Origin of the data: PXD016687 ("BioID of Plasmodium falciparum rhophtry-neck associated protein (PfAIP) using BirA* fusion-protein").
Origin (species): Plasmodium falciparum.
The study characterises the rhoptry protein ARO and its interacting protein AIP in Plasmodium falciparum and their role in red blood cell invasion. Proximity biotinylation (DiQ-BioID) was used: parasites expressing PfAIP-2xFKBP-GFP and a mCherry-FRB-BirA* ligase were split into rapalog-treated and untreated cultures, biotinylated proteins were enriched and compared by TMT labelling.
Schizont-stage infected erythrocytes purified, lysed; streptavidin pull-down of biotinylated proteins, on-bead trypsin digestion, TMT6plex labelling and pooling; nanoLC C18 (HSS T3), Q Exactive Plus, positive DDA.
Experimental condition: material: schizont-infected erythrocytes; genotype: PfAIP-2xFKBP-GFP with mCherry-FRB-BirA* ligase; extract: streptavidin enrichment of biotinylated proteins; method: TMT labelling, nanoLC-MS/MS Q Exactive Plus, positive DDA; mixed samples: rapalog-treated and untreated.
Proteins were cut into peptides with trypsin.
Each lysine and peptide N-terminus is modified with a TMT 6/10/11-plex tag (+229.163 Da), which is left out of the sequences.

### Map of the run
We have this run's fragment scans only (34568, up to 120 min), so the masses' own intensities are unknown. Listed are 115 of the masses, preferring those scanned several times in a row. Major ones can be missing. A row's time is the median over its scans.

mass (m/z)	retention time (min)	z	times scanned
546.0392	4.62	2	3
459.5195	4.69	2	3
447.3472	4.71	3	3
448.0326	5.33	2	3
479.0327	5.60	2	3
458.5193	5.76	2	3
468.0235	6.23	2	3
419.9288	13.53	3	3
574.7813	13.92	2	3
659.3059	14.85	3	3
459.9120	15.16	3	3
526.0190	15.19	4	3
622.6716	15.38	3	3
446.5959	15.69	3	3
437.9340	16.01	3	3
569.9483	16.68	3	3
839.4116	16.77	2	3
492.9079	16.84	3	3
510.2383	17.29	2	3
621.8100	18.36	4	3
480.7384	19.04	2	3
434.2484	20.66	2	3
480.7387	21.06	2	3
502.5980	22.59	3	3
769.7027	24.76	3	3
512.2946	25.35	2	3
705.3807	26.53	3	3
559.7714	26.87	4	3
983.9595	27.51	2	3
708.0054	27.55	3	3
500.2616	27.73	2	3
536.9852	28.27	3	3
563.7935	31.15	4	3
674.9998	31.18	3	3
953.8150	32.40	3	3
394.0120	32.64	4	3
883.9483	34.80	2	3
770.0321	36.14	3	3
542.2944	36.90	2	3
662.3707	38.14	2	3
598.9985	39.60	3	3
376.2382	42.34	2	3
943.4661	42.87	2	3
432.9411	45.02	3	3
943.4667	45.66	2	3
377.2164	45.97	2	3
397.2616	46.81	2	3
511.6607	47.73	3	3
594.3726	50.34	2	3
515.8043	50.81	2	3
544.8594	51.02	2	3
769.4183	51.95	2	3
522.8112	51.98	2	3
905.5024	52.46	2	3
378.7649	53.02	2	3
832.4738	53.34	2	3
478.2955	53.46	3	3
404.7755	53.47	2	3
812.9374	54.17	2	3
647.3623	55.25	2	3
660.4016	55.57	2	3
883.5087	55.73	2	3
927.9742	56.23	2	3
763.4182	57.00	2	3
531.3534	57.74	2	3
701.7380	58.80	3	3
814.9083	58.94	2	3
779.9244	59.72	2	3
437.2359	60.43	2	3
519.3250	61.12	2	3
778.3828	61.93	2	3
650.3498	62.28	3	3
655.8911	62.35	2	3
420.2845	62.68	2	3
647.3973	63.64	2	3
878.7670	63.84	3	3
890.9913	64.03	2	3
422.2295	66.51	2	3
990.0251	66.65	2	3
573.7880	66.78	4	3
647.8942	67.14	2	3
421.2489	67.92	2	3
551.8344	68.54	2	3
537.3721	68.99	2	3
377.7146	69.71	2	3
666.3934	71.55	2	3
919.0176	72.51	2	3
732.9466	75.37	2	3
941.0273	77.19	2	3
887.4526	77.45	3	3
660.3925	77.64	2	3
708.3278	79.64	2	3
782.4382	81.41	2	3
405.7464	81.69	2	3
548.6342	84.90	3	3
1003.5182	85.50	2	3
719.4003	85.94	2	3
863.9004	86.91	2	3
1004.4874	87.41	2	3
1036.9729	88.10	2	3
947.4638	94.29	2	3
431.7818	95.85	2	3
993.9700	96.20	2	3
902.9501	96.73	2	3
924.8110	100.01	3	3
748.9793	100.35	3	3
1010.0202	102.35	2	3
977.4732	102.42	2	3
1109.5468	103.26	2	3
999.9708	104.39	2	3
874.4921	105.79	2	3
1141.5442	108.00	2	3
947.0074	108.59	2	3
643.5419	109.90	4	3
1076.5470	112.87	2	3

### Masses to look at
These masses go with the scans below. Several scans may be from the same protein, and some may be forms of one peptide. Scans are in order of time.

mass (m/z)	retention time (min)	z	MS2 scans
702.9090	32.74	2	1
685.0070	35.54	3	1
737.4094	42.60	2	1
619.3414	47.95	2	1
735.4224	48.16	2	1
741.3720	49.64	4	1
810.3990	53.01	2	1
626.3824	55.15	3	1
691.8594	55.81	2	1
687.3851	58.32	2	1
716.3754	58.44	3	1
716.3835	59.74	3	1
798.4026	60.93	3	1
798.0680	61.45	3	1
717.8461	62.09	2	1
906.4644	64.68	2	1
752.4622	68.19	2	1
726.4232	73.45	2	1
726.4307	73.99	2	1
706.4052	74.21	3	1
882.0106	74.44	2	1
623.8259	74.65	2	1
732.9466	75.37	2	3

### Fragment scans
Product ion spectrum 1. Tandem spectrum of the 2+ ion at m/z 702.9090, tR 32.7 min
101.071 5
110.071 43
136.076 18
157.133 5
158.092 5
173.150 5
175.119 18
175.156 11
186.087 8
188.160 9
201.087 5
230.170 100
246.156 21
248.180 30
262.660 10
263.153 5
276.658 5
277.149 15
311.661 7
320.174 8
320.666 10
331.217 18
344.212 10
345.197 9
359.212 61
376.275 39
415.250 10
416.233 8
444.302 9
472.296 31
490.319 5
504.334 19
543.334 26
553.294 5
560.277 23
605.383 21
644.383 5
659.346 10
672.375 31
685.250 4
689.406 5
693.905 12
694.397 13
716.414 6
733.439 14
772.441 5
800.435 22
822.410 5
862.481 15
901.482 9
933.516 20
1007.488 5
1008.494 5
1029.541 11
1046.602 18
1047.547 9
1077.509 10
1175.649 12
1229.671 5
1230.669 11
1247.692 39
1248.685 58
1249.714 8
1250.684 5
Interpretation: ELAEQTQK
Posterior probability: 99%
Protein: RNA helicase (A0T1H4)
Fragment assignments:
imm(Q)	101.071
whole tag	230.170
a1	331.217
b1	359.212
y1	376.275
a2	444.302
b2	472.296
y2	504.334
b3	543.334
y3	605.383
a4	644.383
b4	672.375
precursor-H2O(2+)	693.905
precursor-NH3(2+)	694.397
y4-NH3	716.414
y4	733.439
a5	772.441
b5	800.435
y5	862.481
b6	901.482
y6	933.516
b7	1029.541
y7	1046.602

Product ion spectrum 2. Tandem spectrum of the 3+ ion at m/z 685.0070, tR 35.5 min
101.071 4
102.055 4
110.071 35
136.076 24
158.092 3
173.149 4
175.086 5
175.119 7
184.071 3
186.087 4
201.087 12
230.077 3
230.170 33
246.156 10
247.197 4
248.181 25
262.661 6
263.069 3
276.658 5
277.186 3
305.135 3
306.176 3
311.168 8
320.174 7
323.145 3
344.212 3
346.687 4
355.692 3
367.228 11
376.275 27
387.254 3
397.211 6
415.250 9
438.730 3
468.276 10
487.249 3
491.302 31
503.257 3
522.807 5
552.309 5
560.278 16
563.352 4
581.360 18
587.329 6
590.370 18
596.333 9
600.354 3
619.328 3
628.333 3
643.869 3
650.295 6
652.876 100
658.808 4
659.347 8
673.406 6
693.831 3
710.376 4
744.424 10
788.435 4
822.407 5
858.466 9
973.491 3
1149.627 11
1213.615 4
Interpretation: HTLYNN(deam)NNDM(ox)VDK
Posterior probability: 95%
Protein: Translocon component PTEX88 (PF3D7_1105600, Q8IIU7)
Fragment assignments:
imm(H)	110.071
imm(Y)	136.076
whole tag	230.170
y2(2+)	246.156
b1	367.228
y1	376.275
b2	468.276
b6(2+)	487.249
y2	491.302
b3-H2O	563.352
b3	581.360
y3	590.370
b9-NH3(2+)	650.295
b9(2+)	658.808
y4-CH4SO	673.406
b4	744.424
y5-CH4SO	788.435
b5	858.466
b6	973.491

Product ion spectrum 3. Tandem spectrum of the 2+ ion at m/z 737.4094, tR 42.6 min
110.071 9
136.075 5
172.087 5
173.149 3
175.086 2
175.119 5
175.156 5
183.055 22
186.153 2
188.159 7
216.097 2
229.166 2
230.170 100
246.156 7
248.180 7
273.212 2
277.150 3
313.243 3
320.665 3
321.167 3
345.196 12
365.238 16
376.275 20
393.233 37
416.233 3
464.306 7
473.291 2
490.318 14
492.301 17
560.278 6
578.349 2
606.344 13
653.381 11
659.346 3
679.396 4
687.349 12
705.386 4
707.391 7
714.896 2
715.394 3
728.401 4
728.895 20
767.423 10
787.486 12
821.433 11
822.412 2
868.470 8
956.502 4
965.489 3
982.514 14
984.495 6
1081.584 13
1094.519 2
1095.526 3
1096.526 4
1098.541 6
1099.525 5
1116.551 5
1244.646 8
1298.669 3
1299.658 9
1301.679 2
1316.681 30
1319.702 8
Interpretation: YVNTNYNK
Posterior probability: 99%
Protein: Importin-7, putative (PF3D7_0706000, C0H4L1)
Fragment assignments:
imm(Y)	136.075
internal NT	216.097
whole tag	230.170
a1	365.238
y1	376.275
b1	393.233
a2	464.306
y2-NH3	473.291
y2	490.318
b2	492.301
a3	578.349
b3	606.344
y3	653.381
a4	679.396
b4	707.391
precursor-H2O(2+)	728.401
precursor-NH3(2+)	728.895
y4	767.423
b5	821.433
y5	868.470
a6	956.502
y6-NH3	965.489
y6	982.514
b6	984.495
y7	1081.584
b7	1098.541

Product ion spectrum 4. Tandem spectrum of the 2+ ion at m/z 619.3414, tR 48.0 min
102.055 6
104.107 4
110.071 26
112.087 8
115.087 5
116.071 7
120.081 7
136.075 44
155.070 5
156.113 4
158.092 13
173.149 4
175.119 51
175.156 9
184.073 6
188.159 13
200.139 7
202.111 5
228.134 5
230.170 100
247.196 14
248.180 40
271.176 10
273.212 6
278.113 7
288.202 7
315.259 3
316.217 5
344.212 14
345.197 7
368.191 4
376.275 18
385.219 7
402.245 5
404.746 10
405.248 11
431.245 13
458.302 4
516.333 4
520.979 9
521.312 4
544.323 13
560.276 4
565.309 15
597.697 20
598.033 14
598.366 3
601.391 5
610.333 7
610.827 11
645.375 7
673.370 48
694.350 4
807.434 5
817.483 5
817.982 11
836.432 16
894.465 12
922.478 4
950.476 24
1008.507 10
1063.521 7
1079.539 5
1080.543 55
Interpretation: NSLEYNLR
Posterior probability: 99%
Protein: Importin-7, putative (PF3D7_0706000, C0H4L1)
Fragment assignments:
imm(E)	102.055
imm(R-NH3)	112.087
imm(Y)	136.075
y1-NH3	158.092
y1	175.119
whole tag	230.170
y2-NH3	271.176
y2	288.202
a1	316.217
b1	344.212
y3-NH3	385.219
y3	402.245
b2	431.245
a3	516.333
b3	544.323
y4	565.309
precursor-H2O(2+)	610.333
precursor-NH3(2+)	610.827
a4	645.375
b4	673.370
y5	694.350
y6	807.434
b5	836.432
y7	894.465
a6	922.478
b6	950.476

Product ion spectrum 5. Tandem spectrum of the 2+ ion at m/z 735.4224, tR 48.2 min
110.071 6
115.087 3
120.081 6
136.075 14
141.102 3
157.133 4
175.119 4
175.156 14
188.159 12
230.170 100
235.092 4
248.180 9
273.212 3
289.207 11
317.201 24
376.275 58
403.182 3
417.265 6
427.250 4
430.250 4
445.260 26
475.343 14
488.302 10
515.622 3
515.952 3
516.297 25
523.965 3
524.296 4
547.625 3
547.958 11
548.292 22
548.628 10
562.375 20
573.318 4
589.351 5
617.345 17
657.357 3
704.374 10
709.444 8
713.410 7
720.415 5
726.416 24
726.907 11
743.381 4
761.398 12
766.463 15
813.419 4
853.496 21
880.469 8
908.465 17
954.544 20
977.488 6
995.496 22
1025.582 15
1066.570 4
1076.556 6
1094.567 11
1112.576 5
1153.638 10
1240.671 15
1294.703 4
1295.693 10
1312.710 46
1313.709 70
Interpretation: SQATSGFSVK
Posterior probability: 99%
Protein: DNA-directed RNA polymerase subunit beta (PF3D7_0215700, O96236)
Fragment assignments:
imm(F)	120.081
whole tag	230.170
a1	289.207
b1	317.201
y1	376.275
a2	417.265
y6(2+)	427.250
b2	445.260
y2	475.343
a3	488.302
b3	516.297
y3	562.375
a4	589.351
b4	617.345
b5	704.374
y4	709.444
precursor-H2O(2+)	726.416
precursor-NH3(2+)	726.907
b6-H2O	743.381
b6	761.398
y5	766.463
y6	853.496
a7	880.469
b7	908.465
y7	954.544
b8-H2O	977.488
b8	995.496
y8	1025.582
a9	1066.570
b9-H2O	1076.556
b9	1094.567
y9	1153.638

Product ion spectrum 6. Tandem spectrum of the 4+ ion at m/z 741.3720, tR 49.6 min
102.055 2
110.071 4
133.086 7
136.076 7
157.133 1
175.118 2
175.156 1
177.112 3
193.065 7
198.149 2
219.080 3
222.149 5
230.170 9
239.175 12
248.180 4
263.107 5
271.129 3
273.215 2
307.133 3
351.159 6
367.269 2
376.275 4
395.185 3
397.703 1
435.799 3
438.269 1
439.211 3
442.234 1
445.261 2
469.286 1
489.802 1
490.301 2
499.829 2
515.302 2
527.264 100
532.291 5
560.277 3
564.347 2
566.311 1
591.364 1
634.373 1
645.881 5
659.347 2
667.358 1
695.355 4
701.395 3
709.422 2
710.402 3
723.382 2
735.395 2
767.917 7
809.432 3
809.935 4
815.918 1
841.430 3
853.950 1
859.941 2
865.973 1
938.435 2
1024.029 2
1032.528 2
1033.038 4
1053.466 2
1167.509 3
Interpretation: TNSYNEDNLM(ox)DEYEQHKK with an M+1 precursor
Posterior probability: 99%
Protein: Bromodomain protein 2, putative (PF3D7_1212900, Q8I5S4)
Fragment assignments:
imm(E)	102.055
imm(H)	110.071
imm(Y)	136.076
whole tag	230.170
y2(2+)	367.269
y1	376.275
y3(2+)	435.799
b2	445.261
y4(2+)	499.829
b3	532.291
y5(2+)	564.347
y6(2+)	645.881
a4	667.358
b4	695.355
y7-H2O(2+)	701.395
y7(2+)	710.402
y8(2+)	767.917
y9-CH4SO(2+)	809.432
y9-CH4SO(2+) M+1	809.935
y9(2+)	841.430
b6	938.435
b7	1053.466
b8	1167.509

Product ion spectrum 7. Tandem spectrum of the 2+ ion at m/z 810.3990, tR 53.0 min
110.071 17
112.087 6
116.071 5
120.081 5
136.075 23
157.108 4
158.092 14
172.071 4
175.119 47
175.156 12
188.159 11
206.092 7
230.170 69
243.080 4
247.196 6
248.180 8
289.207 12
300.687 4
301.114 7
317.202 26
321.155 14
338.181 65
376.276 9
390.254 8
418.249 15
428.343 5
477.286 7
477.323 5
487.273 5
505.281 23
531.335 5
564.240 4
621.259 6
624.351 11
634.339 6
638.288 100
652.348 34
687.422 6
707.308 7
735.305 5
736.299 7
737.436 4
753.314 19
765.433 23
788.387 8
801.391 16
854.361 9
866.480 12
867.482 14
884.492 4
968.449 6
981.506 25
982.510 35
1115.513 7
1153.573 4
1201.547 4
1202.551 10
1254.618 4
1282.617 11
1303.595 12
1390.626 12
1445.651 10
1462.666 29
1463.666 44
Interpretation: STSFITN(deam)GNEYR with an M+1 precursor
Posterior probability: 90%
Protein: Allantoicase domain-containing protein (PF3D7_0729100, C0H4Q1)
Fragment assignments:
imm(R-NH3)	112.087
imm(F)	120.081
imm(Y)	136.075
y1-H2O	157.108
y1-NH3	158.092
internal GN	172.071
y1	175.119
whole tag	230.170
a1	289.207
internal GNE	301.114
b1	317.202
y2-NH3	321.155
y2	338.181
a2	390.254
b2	418.249
a3	477.286
b3-H2O	487.273
b3	505.281
y4-NH3	564.240
y5-NH3	621.259
a4	624.351
b4-H2O	634.339
y5	638.288
b4	652.348
y6-H2O	735.305
a5	737.436
y6	753.314
b5	765.433
precursor-NH3(2+)	801.391
y7	854.361
b6	866.480
b6 M+1	867.482
b7	981.506
b7 M+1	982.510
y10	1201.547
y10 M+1	1202.551

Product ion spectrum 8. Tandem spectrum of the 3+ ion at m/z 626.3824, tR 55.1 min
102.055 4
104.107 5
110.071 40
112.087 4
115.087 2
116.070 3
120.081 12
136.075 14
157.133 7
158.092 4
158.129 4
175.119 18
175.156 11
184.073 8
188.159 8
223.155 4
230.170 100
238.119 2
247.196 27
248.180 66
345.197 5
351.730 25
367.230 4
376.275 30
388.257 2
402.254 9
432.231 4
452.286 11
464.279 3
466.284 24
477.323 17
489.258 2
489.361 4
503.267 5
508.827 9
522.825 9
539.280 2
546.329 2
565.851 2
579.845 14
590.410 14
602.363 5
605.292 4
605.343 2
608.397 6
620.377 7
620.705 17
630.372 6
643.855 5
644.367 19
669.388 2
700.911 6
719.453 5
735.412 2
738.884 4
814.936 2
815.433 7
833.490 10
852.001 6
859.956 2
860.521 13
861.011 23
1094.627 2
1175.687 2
Interpretation: KDTQLNELTK
Posterior probability: 99%
Protein: Allantoicase domain-containing protein (PF3D7_0729100, C0H4Q1)
Fragment assignments:
imm(E)	102.055
whole tag	230.170
b2(2+)	351.730
y1	376.275
b3(2+)	402.254
b4(2+)	466.284
y2	477.323
b5(2+)	522.825
b6(2+)	579.845
y3	590.410
precursor-H2O(3+)	620.377
precursor-NH3(3+)	620.705
b7(2+)	644.367
b8(2+)	700.911
y4	719.453
y5	833.490
y8	1175.687

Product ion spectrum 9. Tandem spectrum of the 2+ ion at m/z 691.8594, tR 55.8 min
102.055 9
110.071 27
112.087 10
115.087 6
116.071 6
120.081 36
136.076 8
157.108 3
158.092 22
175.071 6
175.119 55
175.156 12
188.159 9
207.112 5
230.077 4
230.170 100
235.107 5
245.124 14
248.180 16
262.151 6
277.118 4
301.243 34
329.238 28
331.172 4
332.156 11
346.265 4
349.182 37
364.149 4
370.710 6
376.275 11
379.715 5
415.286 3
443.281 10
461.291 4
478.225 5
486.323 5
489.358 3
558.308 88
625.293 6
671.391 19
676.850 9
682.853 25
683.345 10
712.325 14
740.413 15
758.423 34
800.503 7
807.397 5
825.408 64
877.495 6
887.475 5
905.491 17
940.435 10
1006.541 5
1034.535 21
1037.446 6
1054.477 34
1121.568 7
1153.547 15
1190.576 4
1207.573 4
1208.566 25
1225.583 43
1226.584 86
Interpretation: VNDISFESSR
Posterior probability: 99%
Protein: Allantoicase domain-containing protein (PF3D7_0729100, C0H4Q1)
Fragment assignments:
imm(E)	102.055
imm(R-NH3)	112.087
imm(F)	120.081
y1-H2O	157.108
y1-NH3	158.092
internal SS	175.071
y1	175.119
internal SF-CO	207.112
internal ND	230.077
whole tag	230.170
internal SF	235.107
y2-NH3	245.124
y2	262.151
internal FE	277.118
a1	301.243
b1	329.238
y3-H2O	331.172
y3-NH3	332.156
y3	349.182
internal SFE	364.149
a2	415.286
b2	443.281
y4	478.225
b3	558.308
y5	625.293
b4	671.391
precursor-H2O(2+)	682.853
precursor-NH3(2+)	683.345
y6	712.325
b5-H2O	740.413
b5	758.423
y7-H2O	807.397
y7	825.408
a6	877.495
b6-H2O	887.475
b6	905.491
y8	940.435
a7	1006.541
b7	1034.535
y9-NH3	1037.446
y9	1054.477
b8	1121.568
b9-H2O	1190.576

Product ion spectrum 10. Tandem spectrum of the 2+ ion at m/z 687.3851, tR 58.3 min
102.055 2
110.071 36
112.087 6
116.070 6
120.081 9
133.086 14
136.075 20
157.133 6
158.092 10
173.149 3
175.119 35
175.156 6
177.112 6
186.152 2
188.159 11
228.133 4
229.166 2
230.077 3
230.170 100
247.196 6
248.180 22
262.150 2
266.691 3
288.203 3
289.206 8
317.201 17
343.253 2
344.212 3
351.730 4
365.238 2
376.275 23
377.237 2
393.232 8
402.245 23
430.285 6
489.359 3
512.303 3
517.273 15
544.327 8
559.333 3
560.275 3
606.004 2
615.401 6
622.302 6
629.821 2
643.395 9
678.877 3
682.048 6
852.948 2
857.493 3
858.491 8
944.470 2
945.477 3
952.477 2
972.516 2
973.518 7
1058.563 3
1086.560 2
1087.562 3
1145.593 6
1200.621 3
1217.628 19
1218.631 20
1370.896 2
Interpretation: SINVVDDNIR
Posterior probability: 99%
Protein: Importin-7, putative (PF3D7_0706000, C0H4L1)
Fragment assignments:
imm(R-NH3)	112.087
y1-NH3	158.092
y1	175.119
whole tag	230.170
y2	288.203
a1	289.206
b1	317.201
y3	402.245
b2	430.285
y4	517.273
b3	544.327
a4	615.401
b4	643.395
b6	857.493
y8	944.470
b7	972.516
a8	1058.563
b8	1086.560

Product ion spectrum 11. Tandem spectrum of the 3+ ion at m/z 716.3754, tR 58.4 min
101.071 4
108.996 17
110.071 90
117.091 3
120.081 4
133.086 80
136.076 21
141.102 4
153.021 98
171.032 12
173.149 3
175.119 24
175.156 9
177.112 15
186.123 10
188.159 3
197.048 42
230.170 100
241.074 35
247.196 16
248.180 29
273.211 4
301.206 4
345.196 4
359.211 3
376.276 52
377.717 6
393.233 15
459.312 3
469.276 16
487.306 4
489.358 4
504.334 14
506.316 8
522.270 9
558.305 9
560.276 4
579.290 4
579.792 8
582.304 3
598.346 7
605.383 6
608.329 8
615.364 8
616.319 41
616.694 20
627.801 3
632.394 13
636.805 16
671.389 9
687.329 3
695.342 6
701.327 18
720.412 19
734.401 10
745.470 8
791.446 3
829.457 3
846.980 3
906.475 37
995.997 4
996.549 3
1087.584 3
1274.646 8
Interpretation: YLVDADHNN(deam)ELQQK with an M+1 precursor
Posterior probability: 65%
Next best: YLVDADHN(deam)NELQQK with an M+1 precursor [25%]
Protein: Importin-7, putative (PF3D7_0706000, C0H4L1)
Fragment assignments for the first candidate:
imm(Q)	101.071
imm(H)	110.071
imm(Y)	136.076
whole tag	230.170
y1	376.276
b1	393.233
y2-NH3	487.306
y2	504.334
b2	506.316
b7(2+)	522.270
b8(2+)	579.290
b8(2+) M+1	579.792
b3	605.383
y3-NH3	615.364
b9-H2O(2+)	627.801
y3	632.394
b9(2+)	636.805
b10(2+)	701.327
b4	720.412
y4	745.470
b5	791.446
b6	906.475

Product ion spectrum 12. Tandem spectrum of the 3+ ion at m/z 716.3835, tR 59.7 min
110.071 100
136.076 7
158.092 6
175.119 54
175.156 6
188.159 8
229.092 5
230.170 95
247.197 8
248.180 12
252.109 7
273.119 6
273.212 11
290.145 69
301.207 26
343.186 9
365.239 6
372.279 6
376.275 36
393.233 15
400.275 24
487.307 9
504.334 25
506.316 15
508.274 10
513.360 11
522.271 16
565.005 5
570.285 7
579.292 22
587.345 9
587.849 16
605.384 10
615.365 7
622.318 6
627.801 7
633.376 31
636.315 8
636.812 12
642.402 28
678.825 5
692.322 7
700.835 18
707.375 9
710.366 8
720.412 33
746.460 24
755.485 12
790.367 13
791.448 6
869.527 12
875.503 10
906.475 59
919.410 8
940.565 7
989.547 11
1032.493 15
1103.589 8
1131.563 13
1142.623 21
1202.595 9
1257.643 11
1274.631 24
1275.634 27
Interpretation: YLVDADHNNELQ(deam)QK with an M+1 precursor
Posterior probability: 90%
Protein: Importin-7, putative (PF3D7_0706000, C0H4L1)
Fragment assignments:
imm(H)	110.071
imm(Y)	136.076
internal NN	229.092
whole tag	230.170
internal HN	252.109
a1	365.239
y1	376.275
b1	393.233
y2-NH3	487.307
y2	504.334
b2	506.316
b7(2+)	522.271
b8-H2O(2+)	570.285
b8(2+)	579.292
b3	605.384
y3-H2O	615.365
b9-NH3(2+)	627.801
y3	633.376
b9(2+)	636.315
b9(2+) M+1	636.812
b10-NH3(2+)	692.322
b10(2+)	700.835
precursor-NH3(3+)	710.366
b4	720.412
y4	746.460
b5	791.448
y5	875.503
b6	906.475
y6	989.547
y7	1103.589

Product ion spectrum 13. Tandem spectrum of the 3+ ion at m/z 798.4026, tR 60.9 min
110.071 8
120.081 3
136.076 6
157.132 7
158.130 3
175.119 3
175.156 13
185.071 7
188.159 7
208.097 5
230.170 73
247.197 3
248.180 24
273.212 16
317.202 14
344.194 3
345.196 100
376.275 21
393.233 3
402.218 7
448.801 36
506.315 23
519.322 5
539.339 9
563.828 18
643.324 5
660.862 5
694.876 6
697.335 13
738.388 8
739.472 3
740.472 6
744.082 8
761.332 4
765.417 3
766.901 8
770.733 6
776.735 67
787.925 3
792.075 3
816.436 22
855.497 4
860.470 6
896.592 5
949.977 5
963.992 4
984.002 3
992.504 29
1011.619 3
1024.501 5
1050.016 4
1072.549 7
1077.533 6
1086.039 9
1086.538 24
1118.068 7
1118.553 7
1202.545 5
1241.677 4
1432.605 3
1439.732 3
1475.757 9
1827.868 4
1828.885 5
Interpretation: N(deam)GPM(ox)DGVSFDDDKYK with an M+1 precursor
Posterior probability: 90%
Protein: Allantoicase domain-containing protein (PF3D7_0729100, C0H4Q1)
Fragment assignments:
imm(F)	120.081
imm(Y)	136.076
whole tag	230.170
a1	317.202
b1	345.196
y1	376.275
b2	402.218
y3(2+)	448.801
y4(2+)	506.315
y2	539.339
y5(2+)	563.828
y7(2+)	694.876
b5-CH4SO	697.335
y8(2+)	738.388
b5	761.332
precursor-CH4SO(3+)	776.735
y9(2+)	787.925
y10(2+)	816.436
y3	896.592
y14-CH4SO(2+)	992.504
y4	1011.619
y14(2+)	1024.501
b10-CH4SO	1202.545
y6	1241.677
b12-CH4SO	1432.605

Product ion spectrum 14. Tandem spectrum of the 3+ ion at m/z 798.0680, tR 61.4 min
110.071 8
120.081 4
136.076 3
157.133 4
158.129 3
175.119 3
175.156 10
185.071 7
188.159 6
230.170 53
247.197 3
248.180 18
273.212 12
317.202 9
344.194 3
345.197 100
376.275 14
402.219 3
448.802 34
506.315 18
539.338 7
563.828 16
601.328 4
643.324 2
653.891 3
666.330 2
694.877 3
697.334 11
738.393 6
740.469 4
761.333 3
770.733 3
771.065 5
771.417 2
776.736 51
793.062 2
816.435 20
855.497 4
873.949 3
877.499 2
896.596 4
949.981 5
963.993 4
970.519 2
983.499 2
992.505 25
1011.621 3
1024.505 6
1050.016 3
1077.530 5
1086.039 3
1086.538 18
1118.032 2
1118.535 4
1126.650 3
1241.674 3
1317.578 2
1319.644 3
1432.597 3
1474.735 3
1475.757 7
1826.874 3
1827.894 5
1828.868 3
Interpretation: N(deam)GPM(ox)DGVSFDDDKYK
Posterior probability: 99%
Protein: Allantoicase domain-containing protein (PF3D7_0729100, C0H4Q1)
Fragment assignments:
imm(F)	120.081
imm(Y)	136.076
whole tag	230.170
a1	317.202
b1	345.197
y1	376.275
b2	402.219
y3(2+)	448.802
y4(2+)	506.315
y2	539.338
y5(2+)	563.828
y7(2+)	694.877
b5-CH4SO	697.334
y8(2+)	738.393
b5	761.333
precursor-CH4SO(3+)	776.736
y10(2+)	816.435
y11(2+)	873.949
y3	896.596
y14-CH4SO(2+)	992.505
y4	1011.621
y14(2+)	1024.505
y5	1126.650
y6	1241.674
b11-CH4SO	1317.578
b12-CH4SO	1432.597

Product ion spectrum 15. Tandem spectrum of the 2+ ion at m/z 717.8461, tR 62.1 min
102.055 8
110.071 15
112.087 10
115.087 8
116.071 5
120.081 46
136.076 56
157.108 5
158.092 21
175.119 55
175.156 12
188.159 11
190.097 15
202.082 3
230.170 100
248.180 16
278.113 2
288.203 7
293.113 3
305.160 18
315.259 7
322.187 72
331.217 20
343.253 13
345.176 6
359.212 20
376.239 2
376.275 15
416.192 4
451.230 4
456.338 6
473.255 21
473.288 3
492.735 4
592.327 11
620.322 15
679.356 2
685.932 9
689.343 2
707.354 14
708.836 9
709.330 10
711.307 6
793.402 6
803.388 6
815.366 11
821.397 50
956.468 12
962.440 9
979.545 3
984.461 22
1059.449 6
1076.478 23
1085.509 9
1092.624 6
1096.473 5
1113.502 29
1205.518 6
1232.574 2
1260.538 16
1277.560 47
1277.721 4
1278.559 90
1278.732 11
Interpretation: ENFSNYEFR
Posterior probability: 99%
Protein: Allantoicase domain-containing protein (PF3D7_0729100, C0H4Q1)
Fragment assignments:
imm(E)	102.055
imm(R-NH3)	112.087
imm(F)	120.081
imm(Y)	136.076
y1-H2O	157.108
y1-NH3	158.092
y1	175.119
internal SN	202.082
whole tag	230.170
internal NY	278.113
internal YE	293.113
y2-NH3	305.160
y2	322.187
a1	331.217
b1	359.212
y3	451.230
b2	473.255
a3	592.327
b3	620.322
a4	679.356
b4-H2O	689.343
b4	707.354
precursor-H2O(2+)	708.836
precursor-NH3(2+)	709.330
y5-NH3	711.307
a5	793.402
b5-H2O	803.388
y6	815.366
b5	821.397
a6	956.468
y7	962.440
b6	984.461
y8-NH3	1059.449
y8	1076.478
a7	1085.509
b7-NH3	1096.473
b7	1113.502

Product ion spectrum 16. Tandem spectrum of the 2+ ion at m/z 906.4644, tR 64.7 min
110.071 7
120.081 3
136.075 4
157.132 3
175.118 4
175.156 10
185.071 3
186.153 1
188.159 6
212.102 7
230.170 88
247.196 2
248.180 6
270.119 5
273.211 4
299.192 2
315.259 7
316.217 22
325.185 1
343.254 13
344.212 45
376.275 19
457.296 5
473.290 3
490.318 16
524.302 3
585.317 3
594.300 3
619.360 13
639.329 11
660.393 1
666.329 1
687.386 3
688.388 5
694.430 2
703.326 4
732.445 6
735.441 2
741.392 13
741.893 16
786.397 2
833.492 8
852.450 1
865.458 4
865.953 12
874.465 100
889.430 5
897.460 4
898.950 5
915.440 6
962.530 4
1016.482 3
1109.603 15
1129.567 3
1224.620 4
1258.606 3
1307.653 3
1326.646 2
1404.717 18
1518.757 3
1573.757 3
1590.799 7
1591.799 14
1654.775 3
Interpretation: NPM(ox)DFETIENK
Posterior probability: 99%
Protein: Bromodomain protein 2, putative (PF3D7_1212900, Q8I5S4)
Fragment assignments:
imm(F)	120.081
whole tag	230.170
a1	316.217
b1	344.212
y1	376.275
y2-NH3	473.290
y2	490.318
b3-CH4SO	524.302
y3	619.360
b4-CH4SO	639.329
b4	703.326
y4	732.445
b5-CH4SO	786.397
y5	833.492
precursor-CH4SO(2+)	874.465
precursor-H2O(2+)	897.460
b6-CH4SO	915.440
y6	962.530
b7-CH4SO	1016.482
y7	1109.603
b8-CH4SO	1129.567
y8	1224.620
b9-CH4SO	1258.606
y10-CH4SO	1404.717

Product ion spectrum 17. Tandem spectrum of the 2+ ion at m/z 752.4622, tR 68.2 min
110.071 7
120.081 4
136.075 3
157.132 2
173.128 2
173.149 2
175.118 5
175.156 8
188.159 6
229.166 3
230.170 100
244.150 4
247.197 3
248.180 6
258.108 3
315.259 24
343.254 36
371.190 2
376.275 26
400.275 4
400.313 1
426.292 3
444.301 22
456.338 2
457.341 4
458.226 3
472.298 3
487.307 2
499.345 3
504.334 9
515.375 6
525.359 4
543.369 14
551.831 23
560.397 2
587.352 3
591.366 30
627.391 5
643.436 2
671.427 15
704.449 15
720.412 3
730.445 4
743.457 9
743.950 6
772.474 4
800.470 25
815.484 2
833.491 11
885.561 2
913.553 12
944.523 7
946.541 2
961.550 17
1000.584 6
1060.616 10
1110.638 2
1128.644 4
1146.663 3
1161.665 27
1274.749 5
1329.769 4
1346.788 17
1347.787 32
Interpretation: ITVQEISQK
Posterior probability: 99%
Protein: DNA-directed RNA polymerase subunit beta (PF3D7_0215700, O96236)
Fragment assignments:
whole tag	230.170
internal QE	258.108
a1	315.259
b1	343.254
internal QEI	371.190
y1	376.275
b2-H2O	426.292
b2	444.301
internal TVQE	458.226
y2-NH3	487.307
y2	504.334
a3	515.375
b3-H2O	525.359
b3	543.369
y3	591.366
a4	643.436
b4	671.427
y4	704.449
precursor-H2O(2+)	743.457
precursor-NH3(2+)	743.950
a5	772.474
b5	800.470
y5-H2O	815.484
y5	833.491
a6	885.561
b6	913.553
y6-NH3	944.523
y6	961.550
b7	1000.584
y7	1060.616
b8-H2O	1110.638
b8	1128.644
y8	1161.665

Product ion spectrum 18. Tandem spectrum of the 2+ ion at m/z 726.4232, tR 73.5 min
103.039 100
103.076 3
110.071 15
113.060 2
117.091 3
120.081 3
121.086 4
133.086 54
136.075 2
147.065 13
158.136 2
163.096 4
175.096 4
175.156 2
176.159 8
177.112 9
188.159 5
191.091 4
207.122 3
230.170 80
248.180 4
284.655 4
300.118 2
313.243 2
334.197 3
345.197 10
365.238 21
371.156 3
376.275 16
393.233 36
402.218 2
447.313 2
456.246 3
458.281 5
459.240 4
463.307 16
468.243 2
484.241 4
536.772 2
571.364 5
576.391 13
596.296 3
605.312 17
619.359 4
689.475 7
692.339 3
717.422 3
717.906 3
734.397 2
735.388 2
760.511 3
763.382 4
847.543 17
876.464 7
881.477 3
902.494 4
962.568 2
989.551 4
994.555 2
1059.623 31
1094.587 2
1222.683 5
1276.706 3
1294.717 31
Interpretation: YPDSALLSK
Posterior probability: 90%
Protein: Translocon component PTEX88 (PF3D7_1105600, Q8IIU7)
Fragment assignments:
imm(Y)	136.075
whole tag	230.170
internal PDS	300.118
a1	365.238
internal PDSA	371.156
y1	376.275
b1	393.233
y2	463.307
internal PDSAL	484.241
y3	576.391
b3	605.312
y4	689.475
b4	692.339
precursor-H2O(2+)	717.422
a5	735.388
y5	760.511
b5	763.382
y6	847.543
b6	876.464
y7	962.568
b7	989.551
y8	1059.623

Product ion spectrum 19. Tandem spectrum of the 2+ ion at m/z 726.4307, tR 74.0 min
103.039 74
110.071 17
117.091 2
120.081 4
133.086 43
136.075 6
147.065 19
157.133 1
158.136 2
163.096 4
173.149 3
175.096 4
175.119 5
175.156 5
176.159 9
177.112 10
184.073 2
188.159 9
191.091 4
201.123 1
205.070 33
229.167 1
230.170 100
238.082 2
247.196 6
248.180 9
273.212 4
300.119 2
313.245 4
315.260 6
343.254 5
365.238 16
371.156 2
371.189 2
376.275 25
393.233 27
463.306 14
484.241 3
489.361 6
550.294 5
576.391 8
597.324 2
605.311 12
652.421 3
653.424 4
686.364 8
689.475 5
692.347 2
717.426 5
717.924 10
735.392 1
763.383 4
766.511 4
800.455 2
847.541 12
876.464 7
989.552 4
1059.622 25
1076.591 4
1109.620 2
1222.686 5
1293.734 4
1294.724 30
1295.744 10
The same precursor as scan 18. The peaks in common include scan 18's b6, b7, y1, y2, y3, y4, y6 and y8.
Interpretation: YPDSALLSK
Posterior probability: 99%
Protein: Translocon component PTEX88 (PF3D7_1105600, Q8IIU7)
Fragment assignments:
imm(Y)	136.075
whole tag	230.170
internal PDS	300.119
a1	365.238
internal PDSA	371.156
y1	376.275
b1	393.233
y2	463.306
internal PDSAL	484.241
y3	576.391
internal PDSALL	597.324
b3	605.311
y4	689.475
b4	692.347
precursor-H2O(2+)	717.426
b5	763.383
y6	847.541
b6	876.464
b7	989.552
y8	1059.622

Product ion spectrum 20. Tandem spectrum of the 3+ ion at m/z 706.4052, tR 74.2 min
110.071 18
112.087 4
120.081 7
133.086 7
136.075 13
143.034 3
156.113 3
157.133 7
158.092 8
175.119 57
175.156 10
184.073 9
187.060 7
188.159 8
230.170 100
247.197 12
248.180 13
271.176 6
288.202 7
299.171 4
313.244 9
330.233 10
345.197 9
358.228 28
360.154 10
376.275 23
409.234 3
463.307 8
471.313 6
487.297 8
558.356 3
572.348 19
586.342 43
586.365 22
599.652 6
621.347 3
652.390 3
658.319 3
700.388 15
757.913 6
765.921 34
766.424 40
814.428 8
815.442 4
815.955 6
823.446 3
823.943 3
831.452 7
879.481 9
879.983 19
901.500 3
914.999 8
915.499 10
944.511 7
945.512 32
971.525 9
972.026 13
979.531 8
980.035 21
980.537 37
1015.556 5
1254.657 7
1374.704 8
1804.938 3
Interpretation: QIDNNKPFDVAGAIR with an M+1 precursor
Posterior probability: 99%
Protein: DNA-directed RNA polymerase subunit beta (PF3D7_0215700, O96236)
Fragment assignments:
imm(R-NH3)	112.087
imm(F)	120.081
y1-NH3	158.092
y1	175.119
whole tag	230.170
y2-NH3	271.176
y2	288.202
internal VAGA	299.171
a1	330.233
b1	358.228
internal PFD	360.154
b2	471.313
y5	487.297
b3	586.342
y6	586.365
b4	700.388
b9(2+)	765.921
b9(2+) M+1	766.424
b5	814.428
y13(2+)	823.446
y13(2+) M+1	823.943
b12(2+)	879.481
y14(2+)	879.983
b13(2+)	914.999
b13(2+) M+1	915.499
y9	945.512

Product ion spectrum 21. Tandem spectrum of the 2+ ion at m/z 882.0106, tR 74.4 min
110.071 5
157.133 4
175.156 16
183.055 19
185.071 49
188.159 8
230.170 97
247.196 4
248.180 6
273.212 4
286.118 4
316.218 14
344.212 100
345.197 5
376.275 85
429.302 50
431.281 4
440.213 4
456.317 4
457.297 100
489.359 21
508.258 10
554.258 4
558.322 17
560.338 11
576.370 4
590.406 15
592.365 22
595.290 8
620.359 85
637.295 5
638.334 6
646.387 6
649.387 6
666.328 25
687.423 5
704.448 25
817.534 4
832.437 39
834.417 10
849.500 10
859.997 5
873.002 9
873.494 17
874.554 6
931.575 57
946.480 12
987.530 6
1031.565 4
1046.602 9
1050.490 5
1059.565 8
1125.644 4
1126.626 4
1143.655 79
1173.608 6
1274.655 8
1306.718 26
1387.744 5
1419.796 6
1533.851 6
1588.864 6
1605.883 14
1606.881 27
Interpretation: NIYPDGGINTIK
Posterior probability: 99%
Protein: Allantoicase domain-containing protein (PF3D7_0729100, C0H4Q1)
Fragment assignments:
whole tag	230.170
a1	316.218
b1	344.212
y1	376.275
a2	429.302
internal PDGGI	440.213
b2	457.297
y2	489.359
internal PDGGIN	554.258
y3	590.406
a3	592.365
b3	620.359
y4-NH3	687.423
y4	704.448
y5	817.534
b5	832.437
precursor-H2O(2+)	873.002
precursor-NH3(2+)	873.494
y6	874.554
y7	931.575
b7	946.480
a8	1031.565
y8	1046.602
b8	1059.565
y9-H2O	1125.644
y9-NH3	1126.626
y9	1143.655
b9	1173.608
b10	1274.655
y10	1306.718
b11	1387.744
y11	1419.796

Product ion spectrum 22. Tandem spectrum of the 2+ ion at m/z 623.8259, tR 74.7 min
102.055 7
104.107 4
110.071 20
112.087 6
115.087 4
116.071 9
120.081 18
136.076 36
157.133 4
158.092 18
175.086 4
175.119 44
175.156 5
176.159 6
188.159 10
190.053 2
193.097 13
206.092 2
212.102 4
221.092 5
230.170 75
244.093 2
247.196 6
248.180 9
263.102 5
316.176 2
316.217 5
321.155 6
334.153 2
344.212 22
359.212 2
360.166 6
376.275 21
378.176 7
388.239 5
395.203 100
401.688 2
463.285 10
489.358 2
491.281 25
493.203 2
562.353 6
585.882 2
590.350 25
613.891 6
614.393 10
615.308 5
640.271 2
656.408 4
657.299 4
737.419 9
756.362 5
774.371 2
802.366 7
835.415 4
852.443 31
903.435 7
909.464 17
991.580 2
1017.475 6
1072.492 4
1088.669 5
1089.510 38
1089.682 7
Interpretation: NFVFDGYR
Posterior probability: 99%
Protein: Translocon component PTEX88 (PF3D7_1105600, Q8IIU7)
Fragment assignments:
imm(R-NH3)	112.087
imm(F)	120.081
imm(Y)	136.076
y1-NH3	158.092
y1	175.119
internal GY-CO	193.097
internal GY	221.092
whole tag	230.170
internal FD	263.102
a1	316.217
y2-NH3	321.155
b1	344.212
y3-NH3	378.176
y3	395.203
a2	463.285
b2	491.281
y4-NH3	493.203
a3	562.353
b3	590.350
precursor-NH3(2+)	615.308
y5-NH3	640.271
y5	657.299
b4	737.419
y6	756.362
b5-NH3	835.415
b5	852.443
y7	903.435
b6	909.464

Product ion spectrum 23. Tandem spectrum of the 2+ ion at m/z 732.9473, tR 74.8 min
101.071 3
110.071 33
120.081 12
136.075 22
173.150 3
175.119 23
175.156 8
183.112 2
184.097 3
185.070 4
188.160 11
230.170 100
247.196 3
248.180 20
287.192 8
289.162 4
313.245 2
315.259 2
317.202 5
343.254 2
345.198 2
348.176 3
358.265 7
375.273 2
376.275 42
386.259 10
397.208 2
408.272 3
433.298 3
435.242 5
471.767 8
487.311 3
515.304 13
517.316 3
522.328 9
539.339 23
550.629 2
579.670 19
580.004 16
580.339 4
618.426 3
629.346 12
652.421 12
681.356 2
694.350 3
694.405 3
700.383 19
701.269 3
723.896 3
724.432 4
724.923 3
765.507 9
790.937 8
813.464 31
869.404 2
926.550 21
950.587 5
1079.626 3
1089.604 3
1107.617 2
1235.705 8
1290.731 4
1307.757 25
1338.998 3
Interpretation: GVENALIYK
Posterior probability: 99%
Protein: Importin-7, putative (PF3D7_0706000, C0H4L1)
Fragment assignments:
imm(Y)	136.075
whole tag	230.170
b1	287.192
a2	358.265
y1	376.275
b2	386.259
a3	487.311
b3	515.304
y2	539.339
b4	629.346
y3	652.421
b5	700.383
precursor-NH3(2+)	724.432
y4	765.507
b6	813.464
b7	926.550
y6	950.587
y7	1079.626
b8	1089.604

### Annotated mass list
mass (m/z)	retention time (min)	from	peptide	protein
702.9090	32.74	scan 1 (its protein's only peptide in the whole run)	ELAEQTQK	RNA helicase (A0T1H4) (rests on one peptide)
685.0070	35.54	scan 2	HTLYNN(deam)NNDM(ox)VDK	Translocon component PTEX88 (Q8IIU7)
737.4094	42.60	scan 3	YVNTNYNK	Importin-7, putative (C0H4L1)
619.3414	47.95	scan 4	NSLEYNLR	Importin-7, putative (C0H4L1)
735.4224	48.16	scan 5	SQATSGFSVK	DNA-directed RNA polymerase subunit beta (O96236)
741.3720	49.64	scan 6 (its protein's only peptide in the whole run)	TNSYNEDNLM(ox)DEYEQHKK with an M+1 precursor	Bromodomain protein 2, putative (Q8I5S4) (rests on one peptide)
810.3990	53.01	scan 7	STSFITN(deam)GNEYR with an M+1 precursor	Allantoicase domain-containing protein (C0H4Q1)
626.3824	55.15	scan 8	KDTQLNELTK	Allantoicase domain-containing protein (C0H4Q1)
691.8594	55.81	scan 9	VNDISFESSR	Allantoicase domain-containing protein (C0H4Q1)
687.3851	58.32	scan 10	SINVVDDNIR	Importin-7, putative (C0H4L1)
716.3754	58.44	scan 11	YLVDADHNN(deam)ELQQK with an M+1 precursor (uncertain)	Importin-7, putative (C0H4L1)
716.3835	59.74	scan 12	YLVDADHNNELQ(deam)QK with an M+1 precursor	Importin-7, putative (C0H4L1)
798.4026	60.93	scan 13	N(deam)GPM(ox)DGVSFDDDKYK with an M+1 precursor	Allantoicase domain-containing protein (C0H4Q1)
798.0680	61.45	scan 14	N(deam)GPM(ox)DGVSFDDDKYK	Allantoicase domain-containing protein (C0H4Q1)
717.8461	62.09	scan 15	ENFSNYEFR	Allantoicase domain-containing protein (C0H4Q1)
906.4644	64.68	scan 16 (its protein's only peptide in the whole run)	NPM(ox)DFETIENK	Bromodomain protein 2, putative (Q8I5S4) (rests on one peptide)
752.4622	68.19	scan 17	ITVQEISQK	DNA-directed RNA polymerase subunit beta (O96236)
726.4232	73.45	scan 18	YPDSALLSK	Translocon component PTEX88 (Q8IIU7)
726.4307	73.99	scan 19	YPDSALLSK	Translocon component PTEX88 (Q8IIU7)
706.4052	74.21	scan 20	QIDNNKPFDVAGAIR with an M+1 precursor	DNA-directed RNA polymerase subunit beta (O96236)
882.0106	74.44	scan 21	NIYPDGGINTIK	Allantoicase domain-containing protein (C0H4Q1)
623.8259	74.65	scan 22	NFVFDGYR	Translocon component PTEX88 (Q8IIU7)
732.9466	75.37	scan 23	GVENALIYK	Importin-7, putative (C0H4L1)

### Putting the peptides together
- Scans 2, 18, 19 and 22: 3 peptides of Translocon component PTEX88 (PF3D7_1105600, Q8IIU7). These scans cover residues 267-279, 511-518 and 692-700 of its 777 residues.
- Scans 3, 4, 10, 11, 12 and 23: 5 peptides of Importin-7, putative (PF3D7_0706000, C0H4L1). These scans cover residues 51-60, 275-282, 336-344, 638-645 and 1212-1225 of its 1229 residues.
- Scans 5, 17 and 20: 3 peptides of DNA-directed RNA polymerase subunit beta (PF3D7_0215700, O96236). These scans cover residues 246-255, 440-454 and 1170-1178 of its 1340 residues.
- Scans 6 and 16: 2 peptides of Bromodomain protein 2, putative (PF3D7_1212900, Q8I5S4). These scans cover residues 472-489 and 542-552 of its 1088 residues.
- Scans 7, 8, 9, 13, 14, 15 and 21: 6 peptides of Allantoicase domain-containing protein (PF3D7_0729100, C0H4Q1). These scans cover residues 215-224, 714-723, 1386-1394, 1619-1633, 2170-2181 and 2561-2572 of its 2580 residues.